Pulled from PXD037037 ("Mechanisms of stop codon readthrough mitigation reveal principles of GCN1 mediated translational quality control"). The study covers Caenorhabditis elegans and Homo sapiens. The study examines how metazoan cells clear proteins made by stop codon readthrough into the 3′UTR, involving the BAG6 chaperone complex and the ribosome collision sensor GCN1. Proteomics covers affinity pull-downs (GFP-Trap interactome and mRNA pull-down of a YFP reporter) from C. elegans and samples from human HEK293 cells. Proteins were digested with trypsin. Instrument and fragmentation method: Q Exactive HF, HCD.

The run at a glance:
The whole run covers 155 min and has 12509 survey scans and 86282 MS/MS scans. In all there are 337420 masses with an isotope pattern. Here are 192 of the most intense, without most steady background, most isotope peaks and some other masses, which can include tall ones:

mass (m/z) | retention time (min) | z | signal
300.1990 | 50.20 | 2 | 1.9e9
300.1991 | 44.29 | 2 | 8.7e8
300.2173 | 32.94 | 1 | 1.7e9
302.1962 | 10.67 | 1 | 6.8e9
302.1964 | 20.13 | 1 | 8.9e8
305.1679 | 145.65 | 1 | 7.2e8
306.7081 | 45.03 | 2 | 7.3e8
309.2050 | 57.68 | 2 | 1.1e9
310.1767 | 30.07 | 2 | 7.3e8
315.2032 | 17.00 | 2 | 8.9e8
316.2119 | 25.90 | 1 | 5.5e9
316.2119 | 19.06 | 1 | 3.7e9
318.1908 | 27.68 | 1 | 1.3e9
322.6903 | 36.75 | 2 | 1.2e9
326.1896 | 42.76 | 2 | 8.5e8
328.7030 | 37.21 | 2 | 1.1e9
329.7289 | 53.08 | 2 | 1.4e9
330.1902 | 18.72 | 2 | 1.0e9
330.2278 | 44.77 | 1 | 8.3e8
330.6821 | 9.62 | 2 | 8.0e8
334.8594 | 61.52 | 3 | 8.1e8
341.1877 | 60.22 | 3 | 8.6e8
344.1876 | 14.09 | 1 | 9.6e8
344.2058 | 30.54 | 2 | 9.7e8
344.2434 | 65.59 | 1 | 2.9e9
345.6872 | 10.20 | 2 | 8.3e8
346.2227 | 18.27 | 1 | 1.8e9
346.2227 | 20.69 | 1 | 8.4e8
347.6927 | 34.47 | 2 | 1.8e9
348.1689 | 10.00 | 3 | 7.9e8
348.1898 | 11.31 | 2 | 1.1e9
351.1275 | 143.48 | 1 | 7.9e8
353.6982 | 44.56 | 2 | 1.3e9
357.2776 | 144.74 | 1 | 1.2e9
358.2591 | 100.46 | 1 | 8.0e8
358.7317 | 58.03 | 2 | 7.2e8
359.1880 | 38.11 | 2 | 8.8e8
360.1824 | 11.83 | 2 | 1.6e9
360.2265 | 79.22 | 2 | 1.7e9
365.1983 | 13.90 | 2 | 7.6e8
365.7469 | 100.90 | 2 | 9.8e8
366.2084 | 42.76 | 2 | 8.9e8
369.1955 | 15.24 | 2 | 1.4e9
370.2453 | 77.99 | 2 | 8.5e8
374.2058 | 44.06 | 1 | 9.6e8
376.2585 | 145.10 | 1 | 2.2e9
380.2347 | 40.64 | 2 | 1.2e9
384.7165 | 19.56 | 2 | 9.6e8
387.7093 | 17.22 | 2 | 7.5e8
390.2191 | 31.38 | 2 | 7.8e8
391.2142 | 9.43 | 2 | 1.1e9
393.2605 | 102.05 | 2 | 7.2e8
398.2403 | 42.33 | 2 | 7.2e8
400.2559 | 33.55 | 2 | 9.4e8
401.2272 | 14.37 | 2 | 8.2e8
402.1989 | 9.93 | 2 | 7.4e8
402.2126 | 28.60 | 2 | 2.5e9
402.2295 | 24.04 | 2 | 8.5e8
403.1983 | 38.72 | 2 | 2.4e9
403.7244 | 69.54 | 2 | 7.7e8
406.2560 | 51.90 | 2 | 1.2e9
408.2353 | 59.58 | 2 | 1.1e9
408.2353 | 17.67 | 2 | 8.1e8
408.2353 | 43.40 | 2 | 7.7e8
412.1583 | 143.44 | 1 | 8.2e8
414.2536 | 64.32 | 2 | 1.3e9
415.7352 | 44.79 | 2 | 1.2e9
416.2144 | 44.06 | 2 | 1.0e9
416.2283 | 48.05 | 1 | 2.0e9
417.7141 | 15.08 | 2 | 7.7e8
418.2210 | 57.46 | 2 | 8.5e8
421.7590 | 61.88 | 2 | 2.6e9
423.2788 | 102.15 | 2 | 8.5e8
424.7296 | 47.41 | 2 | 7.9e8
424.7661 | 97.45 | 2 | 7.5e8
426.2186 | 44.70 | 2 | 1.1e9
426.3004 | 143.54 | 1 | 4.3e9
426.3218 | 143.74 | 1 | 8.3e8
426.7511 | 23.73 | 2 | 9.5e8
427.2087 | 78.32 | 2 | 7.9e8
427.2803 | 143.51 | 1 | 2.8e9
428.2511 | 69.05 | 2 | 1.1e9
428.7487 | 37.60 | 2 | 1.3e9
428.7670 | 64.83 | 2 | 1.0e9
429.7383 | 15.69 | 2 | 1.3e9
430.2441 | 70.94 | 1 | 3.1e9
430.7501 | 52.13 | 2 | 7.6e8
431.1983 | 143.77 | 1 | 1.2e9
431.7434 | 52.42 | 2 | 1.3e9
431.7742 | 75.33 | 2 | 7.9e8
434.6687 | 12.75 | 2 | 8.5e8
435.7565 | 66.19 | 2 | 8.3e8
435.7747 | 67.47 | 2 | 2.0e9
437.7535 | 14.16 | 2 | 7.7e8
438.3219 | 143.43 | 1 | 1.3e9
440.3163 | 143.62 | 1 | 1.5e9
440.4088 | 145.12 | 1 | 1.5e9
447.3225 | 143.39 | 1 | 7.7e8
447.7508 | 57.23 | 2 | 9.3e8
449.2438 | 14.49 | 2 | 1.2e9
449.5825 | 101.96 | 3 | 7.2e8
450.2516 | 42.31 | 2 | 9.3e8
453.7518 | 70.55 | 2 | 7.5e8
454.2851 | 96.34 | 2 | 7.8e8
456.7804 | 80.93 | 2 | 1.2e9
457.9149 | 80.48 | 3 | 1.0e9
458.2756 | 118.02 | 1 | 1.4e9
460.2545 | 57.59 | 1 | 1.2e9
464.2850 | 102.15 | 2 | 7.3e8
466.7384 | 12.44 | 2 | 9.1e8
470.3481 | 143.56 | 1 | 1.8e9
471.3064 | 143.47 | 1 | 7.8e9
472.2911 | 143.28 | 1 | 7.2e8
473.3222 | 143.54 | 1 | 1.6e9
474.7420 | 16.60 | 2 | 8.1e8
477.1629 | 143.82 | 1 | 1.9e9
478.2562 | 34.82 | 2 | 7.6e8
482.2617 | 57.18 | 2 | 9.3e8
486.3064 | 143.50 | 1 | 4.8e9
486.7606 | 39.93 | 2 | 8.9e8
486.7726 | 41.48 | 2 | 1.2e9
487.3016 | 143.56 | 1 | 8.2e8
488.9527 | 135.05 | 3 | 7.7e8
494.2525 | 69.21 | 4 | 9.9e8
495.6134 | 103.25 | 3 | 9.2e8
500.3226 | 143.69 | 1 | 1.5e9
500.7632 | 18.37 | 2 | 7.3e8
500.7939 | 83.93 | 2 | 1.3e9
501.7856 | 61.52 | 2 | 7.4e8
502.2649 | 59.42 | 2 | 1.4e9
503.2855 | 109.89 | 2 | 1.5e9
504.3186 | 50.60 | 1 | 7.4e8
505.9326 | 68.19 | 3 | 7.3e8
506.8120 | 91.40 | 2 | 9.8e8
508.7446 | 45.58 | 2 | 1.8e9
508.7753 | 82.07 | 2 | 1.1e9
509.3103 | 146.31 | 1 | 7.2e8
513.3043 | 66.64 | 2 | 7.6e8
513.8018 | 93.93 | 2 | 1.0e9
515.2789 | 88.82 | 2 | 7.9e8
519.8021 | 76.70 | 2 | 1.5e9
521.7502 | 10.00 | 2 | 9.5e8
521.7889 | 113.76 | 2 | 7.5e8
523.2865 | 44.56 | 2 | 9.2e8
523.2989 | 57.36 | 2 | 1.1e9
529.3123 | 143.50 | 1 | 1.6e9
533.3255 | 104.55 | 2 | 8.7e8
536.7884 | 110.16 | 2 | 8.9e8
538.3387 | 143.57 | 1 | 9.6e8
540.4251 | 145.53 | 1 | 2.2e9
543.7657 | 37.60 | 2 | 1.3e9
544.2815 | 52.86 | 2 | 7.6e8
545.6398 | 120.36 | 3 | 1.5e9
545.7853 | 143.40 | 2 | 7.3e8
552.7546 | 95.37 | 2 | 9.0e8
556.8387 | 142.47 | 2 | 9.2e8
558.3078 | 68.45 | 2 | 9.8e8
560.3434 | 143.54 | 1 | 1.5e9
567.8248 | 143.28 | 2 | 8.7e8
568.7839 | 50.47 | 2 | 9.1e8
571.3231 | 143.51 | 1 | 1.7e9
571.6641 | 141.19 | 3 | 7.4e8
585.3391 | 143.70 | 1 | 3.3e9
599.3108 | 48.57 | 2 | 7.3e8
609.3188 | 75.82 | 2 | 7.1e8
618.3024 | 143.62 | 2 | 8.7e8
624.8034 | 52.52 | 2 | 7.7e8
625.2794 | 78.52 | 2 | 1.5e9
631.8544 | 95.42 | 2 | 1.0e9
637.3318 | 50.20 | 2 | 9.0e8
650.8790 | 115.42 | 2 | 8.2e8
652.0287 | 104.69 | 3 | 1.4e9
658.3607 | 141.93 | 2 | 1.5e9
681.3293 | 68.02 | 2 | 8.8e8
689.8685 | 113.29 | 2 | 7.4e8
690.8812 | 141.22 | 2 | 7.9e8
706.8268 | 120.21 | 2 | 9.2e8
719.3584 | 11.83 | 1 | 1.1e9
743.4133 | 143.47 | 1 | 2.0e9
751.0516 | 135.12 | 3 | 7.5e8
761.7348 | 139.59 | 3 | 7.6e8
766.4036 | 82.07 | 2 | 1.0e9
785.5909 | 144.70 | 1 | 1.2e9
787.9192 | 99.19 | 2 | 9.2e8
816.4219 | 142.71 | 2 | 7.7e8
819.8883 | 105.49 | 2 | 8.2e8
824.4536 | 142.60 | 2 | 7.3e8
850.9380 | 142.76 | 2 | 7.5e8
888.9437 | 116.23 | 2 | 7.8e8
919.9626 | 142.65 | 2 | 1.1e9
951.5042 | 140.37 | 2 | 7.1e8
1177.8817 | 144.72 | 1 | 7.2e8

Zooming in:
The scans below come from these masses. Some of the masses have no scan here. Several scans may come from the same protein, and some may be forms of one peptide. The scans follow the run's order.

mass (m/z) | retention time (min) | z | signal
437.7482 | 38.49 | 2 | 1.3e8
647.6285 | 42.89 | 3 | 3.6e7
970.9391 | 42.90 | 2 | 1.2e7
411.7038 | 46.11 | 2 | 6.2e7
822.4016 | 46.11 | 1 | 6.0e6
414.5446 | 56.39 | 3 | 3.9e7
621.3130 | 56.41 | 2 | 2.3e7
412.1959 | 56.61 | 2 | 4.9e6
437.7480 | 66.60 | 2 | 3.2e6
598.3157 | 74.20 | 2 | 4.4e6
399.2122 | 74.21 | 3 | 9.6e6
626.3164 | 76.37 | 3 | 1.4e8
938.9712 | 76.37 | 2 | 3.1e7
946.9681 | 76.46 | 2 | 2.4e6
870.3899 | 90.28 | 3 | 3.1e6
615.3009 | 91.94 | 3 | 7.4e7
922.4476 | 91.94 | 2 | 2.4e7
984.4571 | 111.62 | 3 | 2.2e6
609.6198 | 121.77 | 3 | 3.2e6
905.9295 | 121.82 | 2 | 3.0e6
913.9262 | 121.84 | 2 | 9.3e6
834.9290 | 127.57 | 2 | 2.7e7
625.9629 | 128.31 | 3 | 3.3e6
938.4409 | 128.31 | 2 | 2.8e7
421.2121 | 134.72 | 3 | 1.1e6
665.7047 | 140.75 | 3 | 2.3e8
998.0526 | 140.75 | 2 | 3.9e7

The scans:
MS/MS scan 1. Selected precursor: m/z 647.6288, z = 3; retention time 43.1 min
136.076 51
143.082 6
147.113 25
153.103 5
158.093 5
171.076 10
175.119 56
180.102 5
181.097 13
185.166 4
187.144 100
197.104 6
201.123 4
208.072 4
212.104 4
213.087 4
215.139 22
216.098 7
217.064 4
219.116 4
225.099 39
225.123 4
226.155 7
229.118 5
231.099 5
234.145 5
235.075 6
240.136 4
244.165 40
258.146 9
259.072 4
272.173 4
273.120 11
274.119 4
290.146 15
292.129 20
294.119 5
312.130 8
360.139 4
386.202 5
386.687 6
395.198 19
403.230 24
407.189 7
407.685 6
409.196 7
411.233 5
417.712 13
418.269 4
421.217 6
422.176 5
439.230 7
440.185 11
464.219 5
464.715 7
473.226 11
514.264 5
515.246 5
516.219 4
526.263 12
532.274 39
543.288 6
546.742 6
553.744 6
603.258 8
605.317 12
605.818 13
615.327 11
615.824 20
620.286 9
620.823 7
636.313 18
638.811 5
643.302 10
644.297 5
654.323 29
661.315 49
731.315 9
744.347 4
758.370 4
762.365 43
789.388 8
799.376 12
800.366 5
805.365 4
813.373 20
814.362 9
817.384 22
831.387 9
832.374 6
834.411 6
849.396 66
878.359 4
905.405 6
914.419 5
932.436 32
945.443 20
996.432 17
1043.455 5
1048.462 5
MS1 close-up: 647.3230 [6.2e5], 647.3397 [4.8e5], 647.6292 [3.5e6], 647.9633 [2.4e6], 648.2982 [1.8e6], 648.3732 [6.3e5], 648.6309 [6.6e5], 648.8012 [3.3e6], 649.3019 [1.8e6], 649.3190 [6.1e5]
Putative IDs:
* TISHSQYQM[Oxidation]STEEIDR	99%
Fragment annotation: y1 (175.12) | y2 (290.15) | y3 (403.23) | y4 (532.27) | y5 (661.32) | y6 (762.37) | y7 (849.40) | y8 (996.43) | b2 (215.14) | b4 (439.23) | b5 (526.26) | b6 (654.32) | b7 (817.38) | b7(2+) (409.20) | b8 (945.44) | b8(2+) (473.23) | b9(2+) (546.74) | y1-17 (158.09) | y2-17 (273.12) | y3-17 (386.20) | y4-18 (514.26) | y4-17 (515.25) | y5-18 (643.30) | y6-18 (744.35) | y7-18 (831.39) | y7-17 (832.37) | y8-64 (932.44) | y9-18(2+) (553.74) | b4-18 (421.22) | b6-18 (636.31) | b7-18 (799.38) | b7-17 (800.37) | b8-18(2+) (464.22) | b8-17(2+) (464.72) | a2 (187.14) | a4 (411.23) | a7 (789.39) | int SH-28 (197.10) | int IS (201.12) | int TE-18 (213.09) | int SQ (216.10) | int M[Oxidation]S-18 (217.06) | int SH (225.10) | int ID (229.12) | int TE (231.10) | int M[Oxidation]S (235.08) | int QY (292.13) | int SHS-18 (294.12) | int SHS (312.13) | int TEE (360.14) | int HSQY (516.22) | immonium Y (136.08)

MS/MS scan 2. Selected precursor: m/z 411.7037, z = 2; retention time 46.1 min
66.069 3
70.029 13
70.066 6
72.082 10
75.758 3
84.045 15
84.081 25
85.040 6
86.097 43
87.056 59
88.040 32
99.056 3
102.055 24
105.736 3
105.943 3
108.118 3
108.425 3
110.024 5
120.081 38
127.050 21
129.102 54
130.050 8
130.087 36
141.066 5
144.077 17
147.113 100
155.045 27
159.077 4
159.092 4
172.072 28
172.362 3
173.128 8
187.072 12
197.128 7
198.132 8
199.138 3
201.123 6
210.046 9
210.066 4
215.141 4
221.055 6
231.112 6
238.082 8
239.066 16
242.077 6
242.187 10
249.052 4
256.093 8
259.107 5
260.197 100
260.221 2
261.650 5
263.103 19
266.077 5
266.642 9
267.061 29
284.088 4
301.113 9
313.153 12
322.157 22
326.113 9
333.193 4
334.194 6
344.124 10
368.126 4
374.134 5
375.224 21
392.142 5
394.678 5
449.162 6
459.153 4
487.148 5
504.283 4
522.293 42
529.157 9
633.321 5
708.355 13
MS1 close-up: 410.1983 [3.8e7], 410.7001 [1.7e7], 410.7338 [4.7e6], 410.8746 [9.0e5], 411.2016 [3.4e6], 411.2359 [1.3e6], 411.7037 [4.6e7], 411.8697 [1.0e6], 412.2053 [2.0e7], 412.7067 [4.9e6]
Putative IDs:
* NGEFDIK	99%
Fragment annotation: y1 (147.11) | y2 (260.20) | y3 (375.22) | y4 (522.29) | y4(2+) (261.65) | y6 (708.36) | b2 (172.07) | b3 (301.11) | y1-18 (129.10) | y1-17 (130.09) | y2-18 (242.19) | y4-18 (504.28) | y5-18 (633.32) | b2-17 (155.05) | b3-17 (284.09) | a1 (87.06) | a2 (144.08) | int GE-28 (159.08) | int GE (187.07) | int FD (263.10) | int EFD-18 (374.13) | int EFD (392.14) | immonium E-18 (84.05) | immonium K-17 (84.08) | immonium L/I (86.10) | immonium D (88.04) | immonium E (102.06) | immonium F (120.08)

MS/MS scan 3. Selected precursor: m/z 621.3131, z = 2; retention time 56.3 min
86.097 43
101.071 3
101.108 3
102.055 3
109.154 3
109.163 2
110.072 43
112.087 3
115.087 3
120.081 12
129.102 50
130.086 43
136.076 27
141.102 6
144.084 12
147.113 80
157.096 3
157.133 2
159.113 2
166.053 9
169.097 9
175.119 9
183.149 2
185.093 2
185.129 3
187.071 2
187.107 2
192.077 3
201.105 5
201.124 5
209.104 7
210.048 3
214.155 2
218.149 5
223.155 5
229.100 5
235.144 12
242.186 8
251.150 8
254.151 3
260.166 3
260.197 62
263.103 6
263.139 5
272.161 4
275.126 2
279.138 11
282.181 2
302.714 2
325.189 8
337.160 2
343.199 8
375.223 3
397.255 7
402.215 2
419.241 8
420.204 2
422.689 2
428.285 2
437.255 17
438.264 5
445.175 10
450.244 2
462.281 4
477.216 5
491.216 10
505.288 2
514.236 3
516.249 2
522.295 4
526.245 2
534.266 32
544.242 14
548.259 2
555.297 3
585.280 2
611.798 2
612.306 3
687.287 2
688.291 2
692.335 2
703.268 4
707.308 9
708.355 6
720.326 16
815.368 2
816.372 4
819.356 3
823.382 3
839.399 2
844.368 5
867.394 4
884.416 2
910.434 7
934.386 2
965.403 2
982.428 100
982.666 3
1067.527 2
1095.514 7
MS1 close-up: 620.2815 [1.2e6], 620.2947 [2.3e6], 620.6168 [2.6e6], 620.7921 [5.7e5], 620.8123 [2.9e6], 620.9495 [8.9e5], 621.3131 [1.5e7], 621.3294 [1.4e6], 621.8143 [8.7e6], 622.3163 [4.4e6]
Relative to scan 2, this peptide measures about 419.22 Da heavier. Shared peaks include that scan's y1, y2, y3, y4 and y6. Shifted by that mass: scan 2's b3 to 720.33 (b6 here).
Putative IDs:
* YVRN[Deamidated]GEFDIK	99%
Fragment annotation: y1 (147.11) | y2 (260.20) | y3 (375.22) | y4 (522.30) | y6 (708.36) | y7 (823.38) | b2 (263.14) | b3 (419.24) | b4 (534.27) | b6 (720.33) | b7 (867.39) | b8 (982.43) | b9 (1095.51) | b9(2+) (548.26) | y1-18 (129.10) | y1-17 (130.09) | y2-18 (242.19) | b3-17 (402.22) | b8-17 (965.40) | a2 (235.14) | a6 (692.34) | a7 (839.40) | p-18(2+) (612.31) | int GE (187.07) | int FD (263.10) | immonium L/I (86.10) | immonium K (101.11) | immonium E (102.06) | immonium R-17 (112.09) | immonium F (120.08) | immonium Y (136.08)

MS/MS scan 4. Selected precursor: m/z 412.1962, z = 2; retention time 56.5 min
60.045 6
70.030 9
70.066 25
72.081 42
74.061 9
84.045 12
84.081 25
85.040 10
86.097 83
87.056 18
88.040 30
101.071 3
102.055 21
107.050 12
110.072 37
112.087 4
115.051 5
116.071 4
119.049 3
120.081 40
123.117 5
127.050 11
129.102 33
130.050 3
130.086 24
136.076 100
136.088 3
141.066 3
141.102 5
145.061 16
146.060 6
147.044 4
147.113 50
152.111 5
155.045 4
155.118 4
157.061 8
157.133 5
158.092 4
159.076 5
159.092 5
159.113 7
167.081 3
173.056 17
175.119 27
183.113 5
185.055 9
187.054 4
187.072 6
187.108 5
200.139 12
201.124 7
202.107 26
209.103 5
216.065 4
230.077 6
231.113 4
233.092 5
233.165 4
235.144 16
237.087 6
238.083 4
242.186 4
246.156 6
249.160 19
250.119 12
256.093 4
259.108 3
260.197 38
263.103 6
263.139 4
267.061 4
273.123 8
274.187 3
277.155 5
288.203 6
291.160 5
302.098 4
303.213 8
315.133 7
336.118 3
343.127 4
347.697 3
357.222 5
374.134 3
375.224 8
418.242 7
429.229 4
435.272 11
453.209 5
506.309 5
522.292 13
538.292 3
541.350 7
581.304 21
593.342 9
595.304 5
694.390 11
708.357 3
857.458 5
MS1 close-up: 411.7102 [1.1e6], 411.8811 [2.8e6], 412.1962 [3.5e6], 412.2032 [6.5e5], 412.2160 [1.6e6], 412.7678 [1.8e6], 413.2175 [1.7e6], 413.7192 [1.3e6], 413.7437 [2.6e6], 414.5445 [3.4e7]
Relative to scan 2, this peptide measures about 0.98 Da heavier. Recurring here: that scan's y1, y2, y3, y4 and y6. Moved by the same mass: scan 2's b2 to 173.06, b3 to 302.10.
Putative IDs:
* N[Deamidated]GEFDIK	99%
Fragment annotation: y1 (147.11) | y2 (260.20) | y3 (375.22) | y4 (522.29) | y6 (708.36) | b2 (173.06) | b3 (302.10) | y1-18 (129.10) | y1-17 (130.09) | y2-18 (242.19) | b2-18 (155.05) | a1 (88.04) | a2 (145.06) | immonium E-18 (84.05) | immonium K-17 (84.08) | immonium L/I (86.10) | immonium E (102.06) | immonium F (120.08)

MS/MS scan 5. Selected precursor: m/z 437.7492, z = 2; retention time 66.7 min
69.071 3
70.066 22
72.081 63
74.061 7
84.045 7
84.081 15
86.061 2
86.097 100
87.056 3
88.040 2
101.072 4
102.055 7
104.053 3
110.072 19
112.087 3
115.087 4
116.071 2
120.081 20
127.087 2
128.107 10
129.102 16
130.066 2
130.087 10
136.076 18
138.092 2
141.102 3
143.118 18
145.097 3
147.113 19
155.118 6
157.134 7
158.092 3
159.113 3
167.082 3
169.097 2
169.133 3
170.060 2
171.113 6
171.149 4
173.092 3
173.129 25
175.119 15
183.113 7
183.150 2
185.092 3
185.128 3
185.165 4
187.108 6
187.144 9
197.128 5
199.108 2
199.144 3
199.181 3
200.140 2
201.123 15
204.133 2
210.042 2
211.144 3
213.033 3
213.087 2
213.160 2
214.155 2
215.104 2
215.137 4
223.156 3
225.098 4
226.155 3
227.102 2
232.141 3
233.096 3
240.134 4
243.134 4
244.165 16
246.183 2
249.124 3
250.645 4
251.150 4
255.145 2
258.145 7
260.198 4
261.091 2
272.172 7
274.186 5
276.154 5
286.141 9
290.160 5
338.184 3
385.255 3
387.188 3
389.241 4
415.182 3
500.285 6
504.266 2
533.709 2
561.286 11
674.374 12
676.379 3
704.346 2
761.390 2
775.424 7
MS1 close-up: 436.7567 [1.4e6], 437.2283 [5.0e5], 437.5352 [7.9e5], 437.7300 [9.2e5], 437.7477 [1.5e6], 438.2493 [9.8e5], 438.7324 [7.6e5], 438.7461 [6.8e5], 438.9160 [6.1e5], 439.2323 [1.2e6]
Putative IDs:
* VTIGN[Deamidated]LEK	99%
Fragment annotation: y1 (147.11) | y2 (276.15) | y3 (389.24) | y4 (504.27) | y5 (561.29) | y6 (674.37) | y7 (775.42) | b2 (201.12) | y1-18 (129.10) | y1-17 (130.09) | y2-18 (258.15) | b2-18 (183.11) | a2 (173.13) | int IGN[Deamidated] (286.14) | int TIGN[Deamidated] (387.19) | int GN[Deamidated]LE (415.18) | immonium V (72.08) | immonium T (74.06) | immonium E-18 (84.05) | immonium K-17 (84.08) | immonium L/I (86.10) | immonium E (102.06)

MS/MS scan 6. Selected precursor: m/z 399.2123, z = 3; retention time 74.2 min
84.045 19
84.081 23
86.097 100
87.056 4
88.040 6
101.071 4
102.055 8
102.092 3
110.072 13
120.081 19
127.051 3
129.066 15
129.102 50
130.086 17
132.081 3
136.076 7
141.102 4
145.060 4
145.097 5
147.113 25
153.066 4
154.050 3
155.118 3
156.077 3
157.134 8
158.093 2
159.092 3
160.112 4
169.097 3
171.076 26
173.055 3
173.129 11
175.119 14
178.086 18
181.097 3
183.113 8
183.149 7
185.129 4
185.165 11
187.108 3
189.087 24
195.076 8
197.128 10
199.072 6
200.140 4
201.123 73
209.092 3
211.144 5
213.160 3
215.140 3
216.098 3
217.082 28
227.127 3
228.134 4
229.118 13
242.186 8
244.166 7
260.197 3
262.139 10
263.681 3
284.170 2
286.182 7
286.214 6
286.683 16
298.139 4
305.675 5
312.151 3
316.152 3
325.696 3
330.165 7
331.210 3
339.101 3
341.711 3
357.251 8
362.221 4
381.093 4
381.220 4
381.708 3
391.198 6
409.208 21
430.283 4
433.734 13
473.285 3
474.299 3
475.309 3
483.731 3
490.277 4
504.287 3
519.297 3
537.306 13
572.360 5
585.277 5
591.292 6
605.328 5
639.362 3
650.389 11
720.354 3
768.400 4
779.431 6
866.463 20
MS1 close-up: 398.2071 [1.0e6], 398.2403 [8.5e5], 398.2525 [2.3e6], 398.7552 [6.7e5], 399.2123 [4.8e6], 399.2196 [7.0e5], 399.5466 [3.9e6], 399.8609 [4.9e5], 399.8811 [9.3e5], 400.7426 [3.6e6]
Putative IDs:
* TDLSEIKFDK	99%
Fragment annotation: y1 (147.11) | y2 (262.14) | y3 (409.21) | y4 (537.31) | y5 (650.39) | y5(2+) (325.70) | y6 (779.43) | y7 (866.46) | y7(2+) (433.73) | y8(2+) (490.28) | b2 (217.08) | b3 (330.17) | y1-18 (129.10) | y1-17 (130.09) | y3-18 (391.20) | y4-18 (519.30) | y6-17(2+) (381.71) | b2-18 (199.07) | b3-18 (312.15) | a2 (189.09) | int DLS-18 (298.14) | int DLS (316.15) | immonium E-18 (84.05) | immonium K-17 (84.08) | immonium L/I (86.10) | immonium D (88.04) | immonium E (102.06) | immonium F (120.08)

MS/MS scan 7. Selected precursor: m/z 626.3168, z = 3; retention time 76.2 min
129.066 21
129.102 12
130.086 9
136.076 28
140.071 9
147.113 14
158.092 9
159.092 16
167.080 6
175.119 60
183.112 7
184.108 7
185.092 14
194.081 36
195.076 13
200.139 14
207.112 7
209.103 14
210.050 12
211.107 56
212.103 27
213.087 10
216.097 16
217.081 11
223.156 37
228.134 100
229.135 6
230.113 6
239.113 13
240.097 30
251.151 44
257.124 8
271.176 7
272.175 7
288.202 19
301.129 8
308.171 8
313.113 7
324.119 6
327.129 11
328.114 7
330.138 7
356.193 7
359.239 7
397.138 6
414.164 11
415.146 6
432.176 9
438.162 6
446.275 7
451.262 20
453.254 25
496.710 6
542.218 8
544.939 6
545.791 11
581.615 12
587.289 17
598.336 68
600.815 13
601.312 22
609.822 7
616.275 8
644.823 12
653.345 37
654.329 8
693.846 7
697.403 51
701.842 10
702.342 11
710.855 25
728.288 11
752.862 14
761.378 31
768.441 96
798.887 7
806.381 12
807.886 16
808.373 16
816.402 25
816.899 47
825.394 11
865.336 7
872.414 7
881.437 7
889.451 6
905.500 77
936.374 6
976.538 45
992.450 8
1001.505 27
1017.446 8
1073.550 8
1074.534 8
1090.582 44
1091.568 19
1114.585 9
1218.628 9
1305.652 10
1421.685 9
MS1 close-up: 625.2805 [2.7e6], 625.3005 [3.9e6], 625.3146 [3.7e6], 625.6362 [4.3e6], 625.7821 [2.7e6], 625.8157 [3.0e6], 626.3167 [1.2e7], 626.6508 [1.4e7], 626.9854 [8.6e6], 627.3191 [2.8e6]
Putative IDs:
* VQQTDSQNAHAVFYLR	99%
Fragment annotation: y1 (175.12) | y2 (288.20) | y3 (451.26) | y4 (598.34) | y5 (697.40) | y6 (768.44) | y7 (905.50) | y7(2+) (453.25) | y8 (976.54) | y9 (1090.58) | y9(2+) (545.79) | y10 (1218.63) | y10(2+) (609.82) | y11(2+) (653.35) | y12(2+) (710.86) | y13(2+) (761.38) | b2 (228.13) | b3 (356.19) | y1-17 (158.09) | y2-17 (271.18) | y9-17 (1073.55) | y10-17(2+) (601.31) | y11-17(2+) (644.82) | y12-18(2+) (701.84) | y12-17(2+) (702.34) | y13-17(2+) (752.86) | y14-18(2+) (816.40) | y14-17(2+) (816.90) | b2-17 (211.11) | a2 (200.14) | int AH (209.10) | int QT-18 (212.10) | int SQ (216.10) | int TD (217.08) | int QT (230.11) | int QQ (257.12) | int HAV (308.17) | int QTDS (432.18) | immonium Y (136.08)

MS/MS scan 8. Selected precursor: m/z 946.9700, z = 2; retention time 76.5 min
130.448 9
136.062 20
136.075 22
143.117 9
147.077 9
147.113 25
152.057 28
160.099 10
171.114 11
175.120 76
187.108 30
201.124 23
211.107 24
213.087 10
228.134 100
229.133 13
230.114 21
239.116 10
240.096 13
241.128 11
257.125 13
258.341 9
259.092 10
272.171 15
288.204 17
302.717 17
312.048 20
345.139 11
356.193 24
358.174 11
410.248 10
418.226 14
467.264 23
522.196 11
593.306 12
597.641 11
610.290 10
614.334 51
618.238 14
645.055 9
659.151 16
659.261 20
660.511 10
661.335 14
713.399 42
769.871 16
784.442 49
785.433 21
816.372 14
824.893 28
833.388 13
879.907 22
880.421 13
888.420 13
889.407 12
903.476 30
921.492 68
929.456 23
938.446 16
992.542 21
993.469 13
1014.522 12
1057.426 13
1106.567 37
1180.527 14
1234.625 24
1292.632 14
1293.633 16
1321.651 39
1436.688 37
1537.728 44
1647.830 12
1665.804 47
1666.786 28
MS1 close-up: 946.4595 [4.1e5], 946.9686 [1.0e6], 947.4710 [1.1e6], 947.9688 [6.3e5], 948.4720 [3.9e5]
Putative IDs: unknown

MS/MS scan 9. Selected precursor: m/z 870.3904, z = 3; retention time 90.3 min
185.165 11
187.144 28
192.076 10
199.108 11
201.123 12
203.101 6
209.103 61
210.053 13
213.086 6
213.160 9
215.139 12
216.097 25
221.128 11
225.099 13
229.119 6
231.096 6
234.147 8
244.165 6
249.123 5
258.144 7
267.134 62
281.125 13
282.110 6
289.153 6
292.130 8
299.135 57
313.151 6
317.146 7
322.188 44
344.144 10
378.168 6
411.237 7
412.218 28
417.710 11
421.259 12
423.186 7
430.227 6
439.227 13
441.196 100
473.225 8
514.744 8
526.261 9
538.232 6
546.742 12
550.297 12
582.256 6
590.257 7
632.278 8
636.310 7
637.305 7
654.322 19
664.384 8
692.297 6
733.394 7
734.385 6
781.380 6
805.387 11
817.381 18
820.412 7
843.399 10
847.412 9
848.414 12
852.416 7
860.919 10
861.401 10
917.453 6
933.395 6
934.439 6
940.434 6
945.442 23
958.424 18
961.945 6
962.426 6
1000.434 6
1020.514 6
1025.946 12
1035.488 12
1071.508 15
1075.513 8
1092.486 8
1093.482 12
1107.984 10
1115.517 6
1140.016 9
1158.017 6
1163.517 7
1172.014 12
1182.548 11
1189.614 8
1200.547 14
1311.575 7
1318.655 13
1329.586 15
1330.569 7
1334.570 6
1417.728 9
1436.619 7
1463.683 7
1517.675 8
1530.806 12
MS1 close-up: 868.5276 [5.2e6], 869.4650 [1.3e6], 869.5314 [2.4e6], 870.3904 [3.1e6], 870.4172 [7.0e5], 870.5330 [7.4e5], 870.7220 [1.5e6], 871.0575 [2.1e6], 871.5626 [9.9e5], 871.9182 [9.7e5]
Compared with scan 1, the neutral mass is about 668.28 Da heavier. The peaks in common include scan 1's b2, b4, b5, b6, b7, b8, b8(2+) and b9(2+). Moved by the same mass: scan 1's y1 to 843.40 (y6 here), y2 to 958.42 (y7 here), y3 to 1071.51 (y8 here), y4 to 1200.55 (y9 here), y5 to 1329.59 (y10 here).
Putative IDs:
* TISHSQYQM[Oxidation]STEEIDRQYETF	99%
Fragment annotation: y2 (267.13) | y6 (843.40) | y7 (958.42) | y8 (1071.51) | y9 (1200.55) | y10 (1329.59) | y12 (1517.68) | b2 (215.14) | b4 (439.23) | b5 (526.26) | b6 (654.32) | b7 (817.38) | b8 (945.44) | b8(2+) (473.23) | b9 (1092.49) | b9(2+) (546.74) | b10(2+) (590.26) | b19(2+) (1172.01) | y2-18 (249.12) | y3-18 (378.17) | y9-18 (1182.55) | y10-18 (1311.58) | b6-18 (636.31) | b9-17(2+) (538.23) | b10-64 (1115.52) | a2 (187.14) | a4 (411.24) | a8 (917.45)

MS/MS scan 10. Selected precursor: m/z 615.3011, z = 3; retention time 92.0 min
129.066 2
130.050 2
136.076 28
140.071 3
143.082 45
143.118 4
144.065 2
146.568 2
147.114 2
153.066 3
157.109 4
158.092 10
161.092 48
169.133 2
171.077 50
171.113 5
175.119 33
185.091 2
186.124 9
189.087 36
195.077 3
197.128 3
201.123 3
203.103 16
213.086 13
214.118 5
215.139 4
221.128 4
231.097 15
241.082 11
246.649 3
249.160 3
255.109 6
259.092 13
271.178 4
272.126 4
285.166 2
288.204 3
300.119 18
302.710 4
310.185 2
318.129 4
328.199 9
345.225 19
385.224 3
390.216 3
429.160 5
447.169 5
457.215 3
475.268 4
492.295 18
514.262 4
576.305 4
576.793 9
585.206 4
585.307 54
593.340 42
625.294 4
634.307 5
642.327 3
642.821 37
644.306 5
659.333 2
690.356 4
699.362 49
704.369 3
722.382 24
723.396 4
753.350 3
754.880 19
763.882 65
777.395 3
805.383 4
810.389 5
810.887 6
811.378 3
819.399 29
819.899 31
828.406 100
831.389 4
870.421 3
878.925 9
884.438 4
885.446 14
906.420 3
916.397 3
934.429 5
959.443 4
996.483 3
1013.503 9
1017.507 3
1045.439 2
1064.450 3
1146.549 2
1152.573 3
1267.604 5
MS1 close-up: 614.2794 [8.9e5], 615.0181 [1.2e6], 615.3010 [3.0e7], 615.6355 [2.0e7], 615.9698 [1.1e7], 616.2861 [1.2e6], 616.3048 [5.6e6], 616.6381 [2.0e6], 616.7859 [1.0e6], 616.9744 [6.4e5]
Putative IDs:
* STEEIDRQYETFGLR	99%
Fragment annotation: y1 (175.12) | y2 (288.20) | y3 (345.23) | y4 (492.30) | y4(2+) (246.65) | y5 (593.34) | y6 (722.38) | y7 (885.45) | y8 (1013.50) | y9(2+) (585.31) | y10(2+) (642.82) | y11(2+) (699.36) | y12(2+) (763.88) | y13(2+) (828.41) | y14(2+) (878.93) | b2 (189.09) | b3 (318.13) | b4 (447.17) | b7 (831.39) | b8 (959.44) | y1-18 (157.11) | y1-17 (158.09) | y2-17 (271.18) | y3-17 (328.20) | y4-17 (475.27) | y6-18 (704.37) | y8-17 (996.48) | y9-17 (1152.57) | y9-17(2+) (576.79) | y10-17 (1267.60) | y10-17(2+) (634.31) | y11-18(2+) (690.36) | y12-18(2+) (754.88) | y13-18(2+) (819.40) | y13-17(2+) (819.90) | y14-17(2+) (870.42) | b2-18 (171.08) | b3-18 (300.12) | b4-18 (429.16) | a2 (161.09) | int GL-28 (143.12) | int GL (171.11) | int TE-28 (203.10) | int TE-18 (213.09) | int TE (231.10) | int EE-18 (241.08) | int EE (259.09) | int RQ (285.17) | int EIDR (514.26) | immonium Y (136.08)

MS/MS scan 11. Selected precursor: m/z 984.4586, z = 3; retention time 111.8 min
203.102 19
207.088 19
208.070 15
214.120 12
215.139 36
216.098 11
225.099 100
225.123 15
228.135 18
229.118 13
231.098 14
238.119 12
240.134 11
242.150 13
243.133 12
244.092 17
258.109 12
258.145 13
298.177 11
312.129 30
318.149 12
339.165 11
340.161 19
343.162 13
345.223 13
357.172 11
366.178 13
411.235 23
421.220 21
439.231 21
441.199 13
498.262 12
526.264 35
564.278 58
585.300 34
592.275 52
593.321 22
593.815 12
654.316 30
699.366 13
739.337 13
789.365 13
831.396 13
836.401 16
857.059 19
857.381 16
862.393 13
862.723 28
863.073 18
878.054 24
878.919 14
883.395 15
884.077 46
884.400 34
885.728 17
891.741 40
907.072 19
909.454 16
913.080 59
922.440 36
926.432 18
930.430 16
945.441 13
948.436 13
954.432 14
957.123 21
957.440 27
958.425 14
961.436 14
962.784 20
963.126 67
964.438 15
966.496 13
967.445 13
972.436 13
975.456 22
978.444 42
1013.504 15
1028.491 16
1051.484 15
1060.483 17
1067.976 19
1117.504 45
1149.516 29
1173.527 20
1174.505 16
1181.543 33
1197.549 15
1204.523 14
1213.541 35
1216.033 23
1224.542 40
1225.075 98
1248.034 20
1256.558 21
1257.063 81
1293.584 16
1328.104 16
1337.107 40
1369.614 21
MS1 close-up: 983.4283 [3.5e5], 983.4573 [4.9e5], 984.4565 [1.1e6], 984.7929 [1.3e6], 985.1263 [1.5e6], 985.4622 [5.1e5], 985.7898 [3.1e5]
Against scan 10, this peptide measures about 1107.47 Da heavier. The peaks in common include that scan's y3, y8, y9(2+), y11(2+) and y14(2+).
Putative IDs:
* TISHSQYQM[Dioxidation]STEEIDRQYETFGLR	90%
Fragment annotation: y3 (345.22) | y8 (1013.50) | y9(2+) (585.30) | y11(2+) (699.37) | y14(2+) (878.92) | y15(2+) (922.44) | y17(2+) (1067.98) | y18(2+) (1149.52) | y19(2+) (1213.54) | y20(2+) (1257.06) | b2 (215.14) | b4 (439.23) | b5 (526.26) | b6 (654.32) | b8 (945.44) | y19-18(2+) (1204.52) | b4-18 (421.22) | a4 (411.24) | a5 (498.26) | p-18(3+) (978.44) | int SHS (312.13)

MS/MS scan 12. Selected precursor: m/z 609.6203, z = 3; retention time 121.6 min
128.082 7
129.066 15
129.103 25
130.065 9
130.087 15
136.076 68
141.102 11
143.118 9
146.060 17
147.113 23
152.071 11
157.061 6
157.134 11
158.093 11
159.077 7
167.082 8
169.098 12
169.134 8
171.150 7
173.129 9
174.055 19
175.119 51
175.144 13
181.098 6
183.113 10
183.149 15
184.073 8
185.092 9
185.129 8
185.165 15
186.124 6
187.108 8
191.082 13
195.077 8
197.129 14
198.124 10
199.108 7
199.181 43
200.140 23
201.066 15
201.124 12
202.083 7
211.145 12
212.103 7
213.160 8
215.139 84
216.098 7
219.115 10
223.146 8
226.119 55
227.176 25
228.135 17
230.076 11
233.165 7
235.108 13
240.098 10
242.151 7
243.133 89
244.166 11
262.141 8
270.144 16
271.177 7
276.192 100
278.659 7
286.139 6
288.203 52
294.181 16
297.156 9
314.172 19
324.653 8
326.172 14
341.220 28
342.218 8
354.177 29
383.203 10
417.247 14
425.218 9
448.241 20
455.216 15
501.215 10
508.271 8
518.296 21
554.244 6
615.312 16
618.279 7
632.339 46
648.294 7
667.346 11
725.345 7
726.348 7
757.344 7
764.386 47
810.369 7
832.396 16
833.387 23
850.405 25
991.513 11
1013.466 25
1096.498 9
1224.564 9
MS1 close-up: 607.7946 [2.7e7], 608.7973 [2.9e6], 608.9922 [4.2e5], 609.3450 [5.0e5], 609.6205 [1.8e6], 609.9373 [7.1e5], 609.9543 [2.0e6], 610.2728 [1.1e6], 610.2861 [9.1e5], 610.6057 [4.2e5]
Putative IDs:
* LEAPQQM[Oxidation]YW[Dioxidation]NTELR	90%
Fragment annotation: y1 (175.12) | y2 (288.20) | y3 (417.25) | y4 (518.30) | y5 (632.34) | y6 (850.41) | y7 (1013.47) | y11(2+) (757.34) | b2 (243.13) | b3 (314.17) | b6 (667.35) | y1-17 (158.09) | y2-17 (271.18) | y5-17 (615.31) | y6-18 (832.40) | y6-17 (833.39) | y9-64 (1224.56) | y11-64(2+) (725.35) | a2 (215.14) | int APQ (297.16) | int PQQ (354.18) | int APQQ (425.22) | int PQQM[Oxidation] (501.22) | immonium Y (136.08)

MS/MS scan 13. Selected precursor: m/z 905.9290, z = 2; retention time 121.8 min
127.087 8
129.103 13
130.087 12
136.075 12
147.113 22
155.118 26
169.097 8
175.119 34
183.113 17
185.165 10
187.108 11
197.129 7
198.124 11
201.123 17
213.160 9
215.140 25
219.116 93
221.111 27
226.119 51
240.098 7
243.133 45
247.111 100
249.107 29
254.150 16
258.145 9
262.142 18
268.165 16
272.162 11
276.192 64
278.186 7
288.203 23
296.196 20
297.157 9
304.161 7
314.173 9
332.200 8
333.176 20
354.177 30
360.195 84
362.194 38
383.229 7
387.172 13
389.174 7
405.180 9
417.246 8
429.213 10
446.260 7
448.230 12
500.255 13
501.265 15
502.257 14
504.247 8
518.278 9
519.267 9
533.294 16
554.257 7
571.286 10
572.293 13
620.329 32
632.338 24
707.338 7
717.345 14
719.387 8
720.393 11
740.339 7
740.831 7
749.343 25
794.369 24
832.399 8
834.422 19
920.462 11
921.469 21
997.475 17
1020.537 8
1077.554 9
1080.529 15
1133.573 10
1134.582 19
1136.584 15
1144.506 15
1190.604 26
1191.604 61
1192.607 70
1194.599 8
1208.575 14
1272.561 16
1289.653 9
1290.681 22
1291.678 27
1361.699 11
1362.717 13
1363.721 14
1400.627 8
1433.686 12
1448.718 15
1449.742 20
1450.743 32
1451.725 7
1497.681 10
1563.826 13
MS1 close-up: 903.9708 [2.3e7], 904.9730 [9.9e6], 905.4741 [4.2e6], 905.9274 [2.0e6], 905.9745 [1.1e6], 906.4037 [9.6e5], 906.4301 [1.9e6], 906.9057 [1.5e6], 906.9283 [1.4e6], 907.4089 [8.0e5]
Compared with scan 12, this peptide measures about 16.00 Da lighter. Recurring here: that scan's b2, b3, y1, y2, y3 and y5. Shifted by that mass, divided by the ion's charge: scan 12's y7 to 997.48, y11(2+) to 749.34.
Putative IDs:
* LEAPQQM[Oxidation]YW[Oxidation]NTELR	75%
Fragment annotation: y1 (175.12) | y2 (288.20) | y3 (417.25) | y5 (632.34) | y7 (997.48) | y8 (1144.51) | y9 (1272.56) | y10 (1400.63) | y11 (1497.68) | y11(2+) (749.34) | b2 (243.13) | b3 (314.17) | y4-17 (501.27) | y9-64 (1208.58) | y11-64 (1433.69) | y11-64(2+) (717.35) | y11-18(2+) (740.34) | y11-17(2+) (740.83) | a2 (215.14) | immonium Y (136.08)

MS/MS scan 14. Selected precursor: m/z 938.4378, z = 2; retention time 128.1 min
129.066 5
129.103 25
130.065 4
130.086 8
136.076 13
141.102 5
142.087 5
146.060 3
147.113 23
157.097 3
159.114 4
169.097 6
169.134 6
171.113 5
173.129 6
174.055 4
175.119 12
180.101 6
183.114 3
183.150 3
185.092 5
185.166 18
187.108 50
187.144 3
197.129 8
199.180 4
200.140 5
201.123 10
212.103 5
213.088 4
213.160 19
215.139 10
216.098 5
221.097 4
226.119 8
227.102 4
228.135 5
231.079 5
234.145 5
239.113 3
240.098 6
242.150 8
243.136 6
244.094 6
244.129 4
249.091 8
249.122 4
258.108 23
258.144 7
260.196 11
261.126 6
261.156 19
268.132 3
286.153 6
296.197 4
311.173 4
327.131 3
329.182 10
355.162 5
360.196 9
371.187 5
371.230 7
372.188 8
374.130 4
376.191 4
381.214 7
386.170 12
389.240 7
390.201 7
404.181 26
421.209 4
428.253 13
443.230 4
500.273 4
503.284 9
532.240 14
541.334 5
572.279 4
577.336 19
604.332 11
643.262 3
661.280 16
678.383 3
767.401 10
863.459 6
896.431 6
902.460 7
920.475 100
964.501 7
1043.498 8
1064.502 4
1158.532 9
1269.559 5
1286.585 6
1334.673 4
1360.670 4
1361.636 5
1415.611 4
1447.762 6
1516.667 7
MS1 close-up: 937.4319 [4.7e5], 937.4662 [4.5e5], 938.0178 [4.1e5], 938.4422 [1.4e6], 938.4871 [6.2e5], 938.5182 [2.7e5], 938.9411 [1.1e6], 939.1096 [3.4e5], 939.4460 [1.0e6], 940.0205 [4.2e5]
Putative IDs:
* VLM[Oxidation]TEQDFEYTLENK	99%
Fragment annotation: y1 (147.11) | y2 (261.16) | y3 (390.20) | y4 (503.28) | y5 (604.33) | y6 (767.40) | y7 (896.43) | y8 (1043.50) | y9 (1158.53) | y10 (1286.59) | y11 (1415.61) | y12 (1516.67) | b2 (213.16) | b3 (360.20) | y1-18 (129.10) | y1-17 (130.09) | y2-17 (244.13) | y3-18 (372.19) | y10-17 (1269.56) | b3-64 (296.20) | b4-18 (443.23) | b5-18 (572.28) | a2 (185.17) | immonium Y (136.08)

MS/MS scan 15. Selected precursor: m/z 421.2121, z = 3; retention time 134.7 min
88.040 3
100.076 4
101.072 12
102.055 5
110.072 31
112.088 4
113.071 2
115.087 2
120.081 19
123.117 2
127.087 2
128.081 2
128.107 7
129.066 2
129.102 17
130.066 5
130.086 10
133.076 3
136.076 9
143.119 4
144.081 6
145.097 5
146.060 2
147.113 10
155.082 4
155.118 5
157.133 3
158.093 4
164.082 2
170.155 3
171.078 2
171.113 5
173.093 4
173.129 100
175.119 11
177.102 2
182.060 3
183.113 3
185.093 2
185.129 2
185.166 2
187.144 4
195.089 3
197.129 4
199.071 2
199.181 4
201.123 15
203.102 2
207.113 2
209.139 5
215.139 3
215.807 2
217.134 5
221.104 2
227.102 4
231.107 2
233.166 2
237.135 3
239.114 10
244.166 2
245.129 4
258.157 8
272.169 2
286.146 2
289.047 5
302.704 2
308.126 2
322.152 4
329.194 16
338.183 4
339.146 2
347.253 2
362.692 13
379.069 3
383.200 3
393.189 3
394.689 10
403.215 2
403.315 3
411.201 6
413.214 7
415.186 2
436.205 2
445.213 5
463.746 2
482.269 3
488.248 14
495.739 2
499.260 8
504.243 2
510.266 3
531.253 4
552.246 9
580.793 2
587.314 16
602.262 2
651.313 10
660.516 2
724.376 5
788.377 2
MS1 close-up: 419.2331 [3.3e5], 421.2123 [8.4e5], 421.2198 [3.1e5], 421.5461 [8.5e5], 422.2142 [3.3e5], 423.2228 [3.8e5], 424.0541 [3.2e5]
Putative IDs:
* TVATTHVTEM[Oxidation]R	99%
Fragment annotation: y1 (175.12) | y2 (322.15) | y4 (552.25) | y5 (651.31) | y6 (788.38) | y6(2+) (394.69) | y7(2+) (445.21) | y8(2+) (495.74) | y9(2+) (531.25) | y10(2+) (580.79) | b2 (201.12) | y1-17 (158.09) | y2-64 (258.16) | y4-64 (488.25) | y5-64 (587.31) | y6-64 (724.38) | y6-64(2+) (362.69) | y7-64(2+) (413.21) | y7-18(2+) (436.21) | y9-64(2+) (499.26) | b2-18 (183.11) | a2 (173.13) | a3 (244.17) | int THV (338.18) | int ATTH (411.20) | immonium E (102.06) | immonium H (110.07) | immonium R-17 (112.09)

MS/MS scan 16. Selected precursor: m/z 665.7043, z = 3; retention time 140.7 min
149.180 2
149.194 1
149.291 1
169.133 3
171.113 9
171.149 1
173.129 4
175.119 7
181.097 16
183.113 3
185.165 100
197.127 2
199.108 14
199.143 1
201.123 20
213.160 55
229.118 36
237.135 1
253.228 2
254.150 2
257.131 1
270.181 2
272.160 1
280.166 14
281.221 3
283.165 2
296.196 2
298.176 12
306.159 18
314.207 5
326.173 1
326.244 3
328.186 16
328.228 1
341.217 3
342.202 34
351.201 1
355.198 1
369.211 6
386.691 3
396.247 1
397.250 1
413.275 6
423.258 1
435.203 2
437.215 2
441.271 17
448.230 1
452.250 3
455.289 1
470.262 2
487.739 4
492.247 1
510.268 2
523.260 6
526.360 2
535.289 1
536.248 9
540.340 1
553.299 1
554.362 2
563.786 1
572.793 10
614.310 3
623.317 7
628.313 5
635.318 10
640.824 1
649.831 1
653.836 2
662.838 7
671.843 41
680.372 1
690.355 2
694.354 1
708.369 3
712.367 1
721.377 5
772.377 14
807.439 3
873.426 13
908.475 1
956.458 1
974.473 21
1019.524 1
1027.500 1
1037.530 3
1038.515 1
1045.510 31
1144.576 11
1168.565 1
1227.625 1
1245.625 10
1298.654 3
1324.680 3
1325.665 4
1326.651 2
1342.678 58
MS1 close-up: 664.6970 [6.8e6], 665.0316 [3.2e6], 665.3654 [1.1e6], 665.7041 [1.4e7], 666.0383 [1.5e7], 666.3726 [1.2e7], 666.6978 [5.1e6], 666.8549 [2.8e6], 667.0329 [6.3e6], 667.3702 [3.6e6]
Putative IDs:
* LVLDIVPTVATTHVTEMR	99%
Fragment annotation: y1 (175.12) | y2 (306.16) | y3 (435.20) | y4 (536.25) | y5 (635.32) | y6 (772.38) | y6(2+) (386.69) | y7 (873.43) | y7(2+) (437.22) | y8 (974.47) | y8(2+) (487.74) | y9 (1045.51) | y9(2+) (523.26) | y10 (1144.58) | y10(2+) (572.79) | y11 (1245.63) | y11(2+) (623.32) | y12 (1342.68) | y12(2+) (671.84) | y13(2+) (721.38) | b2 (213.16) | b3 (326.24) | b4 (441.27) | y8-18 (956.46) | y9-18 (1027.50) | y10-18(2+) (563.79) | y11-18 (1227.63) | y11-18(2+) (614.31) | y12-18(2+) (662.84) | y13-18(2+) (712.37) | b4-18 (423.26) | a2 (185.17) | a4 (413.28) | int VP-28 (169.13) | int VA (171.11) | int TV-28 (173.13) | int PT-18 (181.10) | int TV-18 (183.11) | int VP (197.13) | int PT (199.11) | int TV (201.12) | int LD (229.12) | int HV (237.14) | int TVA-18 (254.15) | int TVA (272.16) | int VPT-18 (280.17) | int VPT (298.18) | int VLD (328.19) | int LDI (342.20) | int PTVA (369.21) | int PTVAT (470.26)

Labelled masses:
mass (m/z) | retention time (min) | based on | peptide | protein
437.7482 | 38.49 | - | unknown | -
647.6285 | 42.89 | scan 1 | TISHSQYQM[Oxidation]STEEIDR | vit-5 (or a close relative)
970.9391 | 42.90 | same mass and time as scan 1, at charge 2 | TISHSQYQM[Oxidation]STEEIDR | vit-5 (or a close relative)
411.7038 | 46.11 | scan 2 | NGEFDIK | vit-5 (or a close relative)
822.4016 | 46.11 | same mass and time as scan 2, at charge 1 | NGEFDIK | vit-5 (or a close relative)
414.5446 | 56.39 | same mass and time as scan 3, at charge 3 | YVRN[Deamidated]GEFDIK | vit-5 (or a close relative)
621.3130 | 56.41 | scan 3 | YVRN[Deamidated]GEFDIK | vit-5 (or a close relative)
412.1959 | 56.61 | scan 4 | N[Deamidated]GEFDIK | vit-5 (or a close relative)
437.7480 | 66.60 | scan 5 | VTIGN[Deamidated]LEK | vit-5 (or a close relative)
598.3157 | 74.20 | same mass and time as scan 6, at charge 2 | TDLSEIKFDK | vit-5 (or a close relative)
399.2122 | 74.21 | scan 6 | TDLSEIKFDK | vit-5 (or a close relative)
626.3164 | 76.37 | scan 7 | VQQTDSQNAHAVFYLR | vit-5 (or a close relative)
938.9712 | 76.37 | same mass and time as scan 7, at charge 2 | VQQTDSQNAHAVFYLR | vit-5 (or a close relative)
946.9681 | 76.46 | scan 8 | unknown | -
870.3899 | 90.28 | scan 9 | TISHSQYQM[Oxidation]STEEIDRQYETF | vit-5 (or a close relative)
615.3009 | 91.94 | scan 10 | STEEIDRQYETFGLR | vit-5 (or a close relative)
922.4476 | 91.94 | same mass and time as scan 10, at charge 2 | STEEIDRQYETFGLR | vit-5 (or a close relative)
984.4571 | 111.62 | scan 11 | TISHSQYQM[Dioxidation]STEEIDRQYETFGLR | vit-5 (or a close relative)
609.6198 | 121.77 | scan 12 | LEAPQQM[Oxidation]YW[Dioxidation]NTELR | vit-5 (or a close relative)
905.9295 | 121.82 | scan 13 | LEAPQQM[Oxidation]YW[Oxidation]NTELR (uncertain) | vit-5 (or a close relative), if the peptide is right
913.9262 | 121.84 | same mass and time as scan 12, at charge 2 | LEAPQQM[Oxidation]YW[Dioxidation]NTELR | vit-5 (or a close relative)
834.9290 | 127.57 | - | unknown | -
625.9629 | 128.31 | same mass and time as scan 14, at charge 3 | VLM[Oxidation]TEQDFEYTLENK | vit-5
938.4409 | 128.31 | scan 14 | VLM[Oxidation]TEQDFEYTLENK | vit-5
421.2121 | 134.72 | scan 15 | TVATTHVTEM[Oxidation]R | vit-5 (or a close relative)
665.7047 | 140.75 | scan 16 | LVLDIVPTVATTHVTEMR | vit-5 (or a close relative)
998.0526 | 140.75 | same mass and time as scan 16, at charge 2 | LVLDIVPTVATTHVTEMR | vit-5 (or a close relative)

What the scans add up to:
- Scans 1, 2, 3, 4, 5, 6, 7, 9, 10, 11, 12, 14, 15 and 16: 13 peptides of Vitellogenin-5 (vit-5, P06125). These scans cover residues 757-772, 795-804, 866-883, 961-984, 1000-1014, 1024-1041 and 1082-1095 of its 1603 residues. 12 of the peptides could also come from a close relative. Scan 13 may belong here too.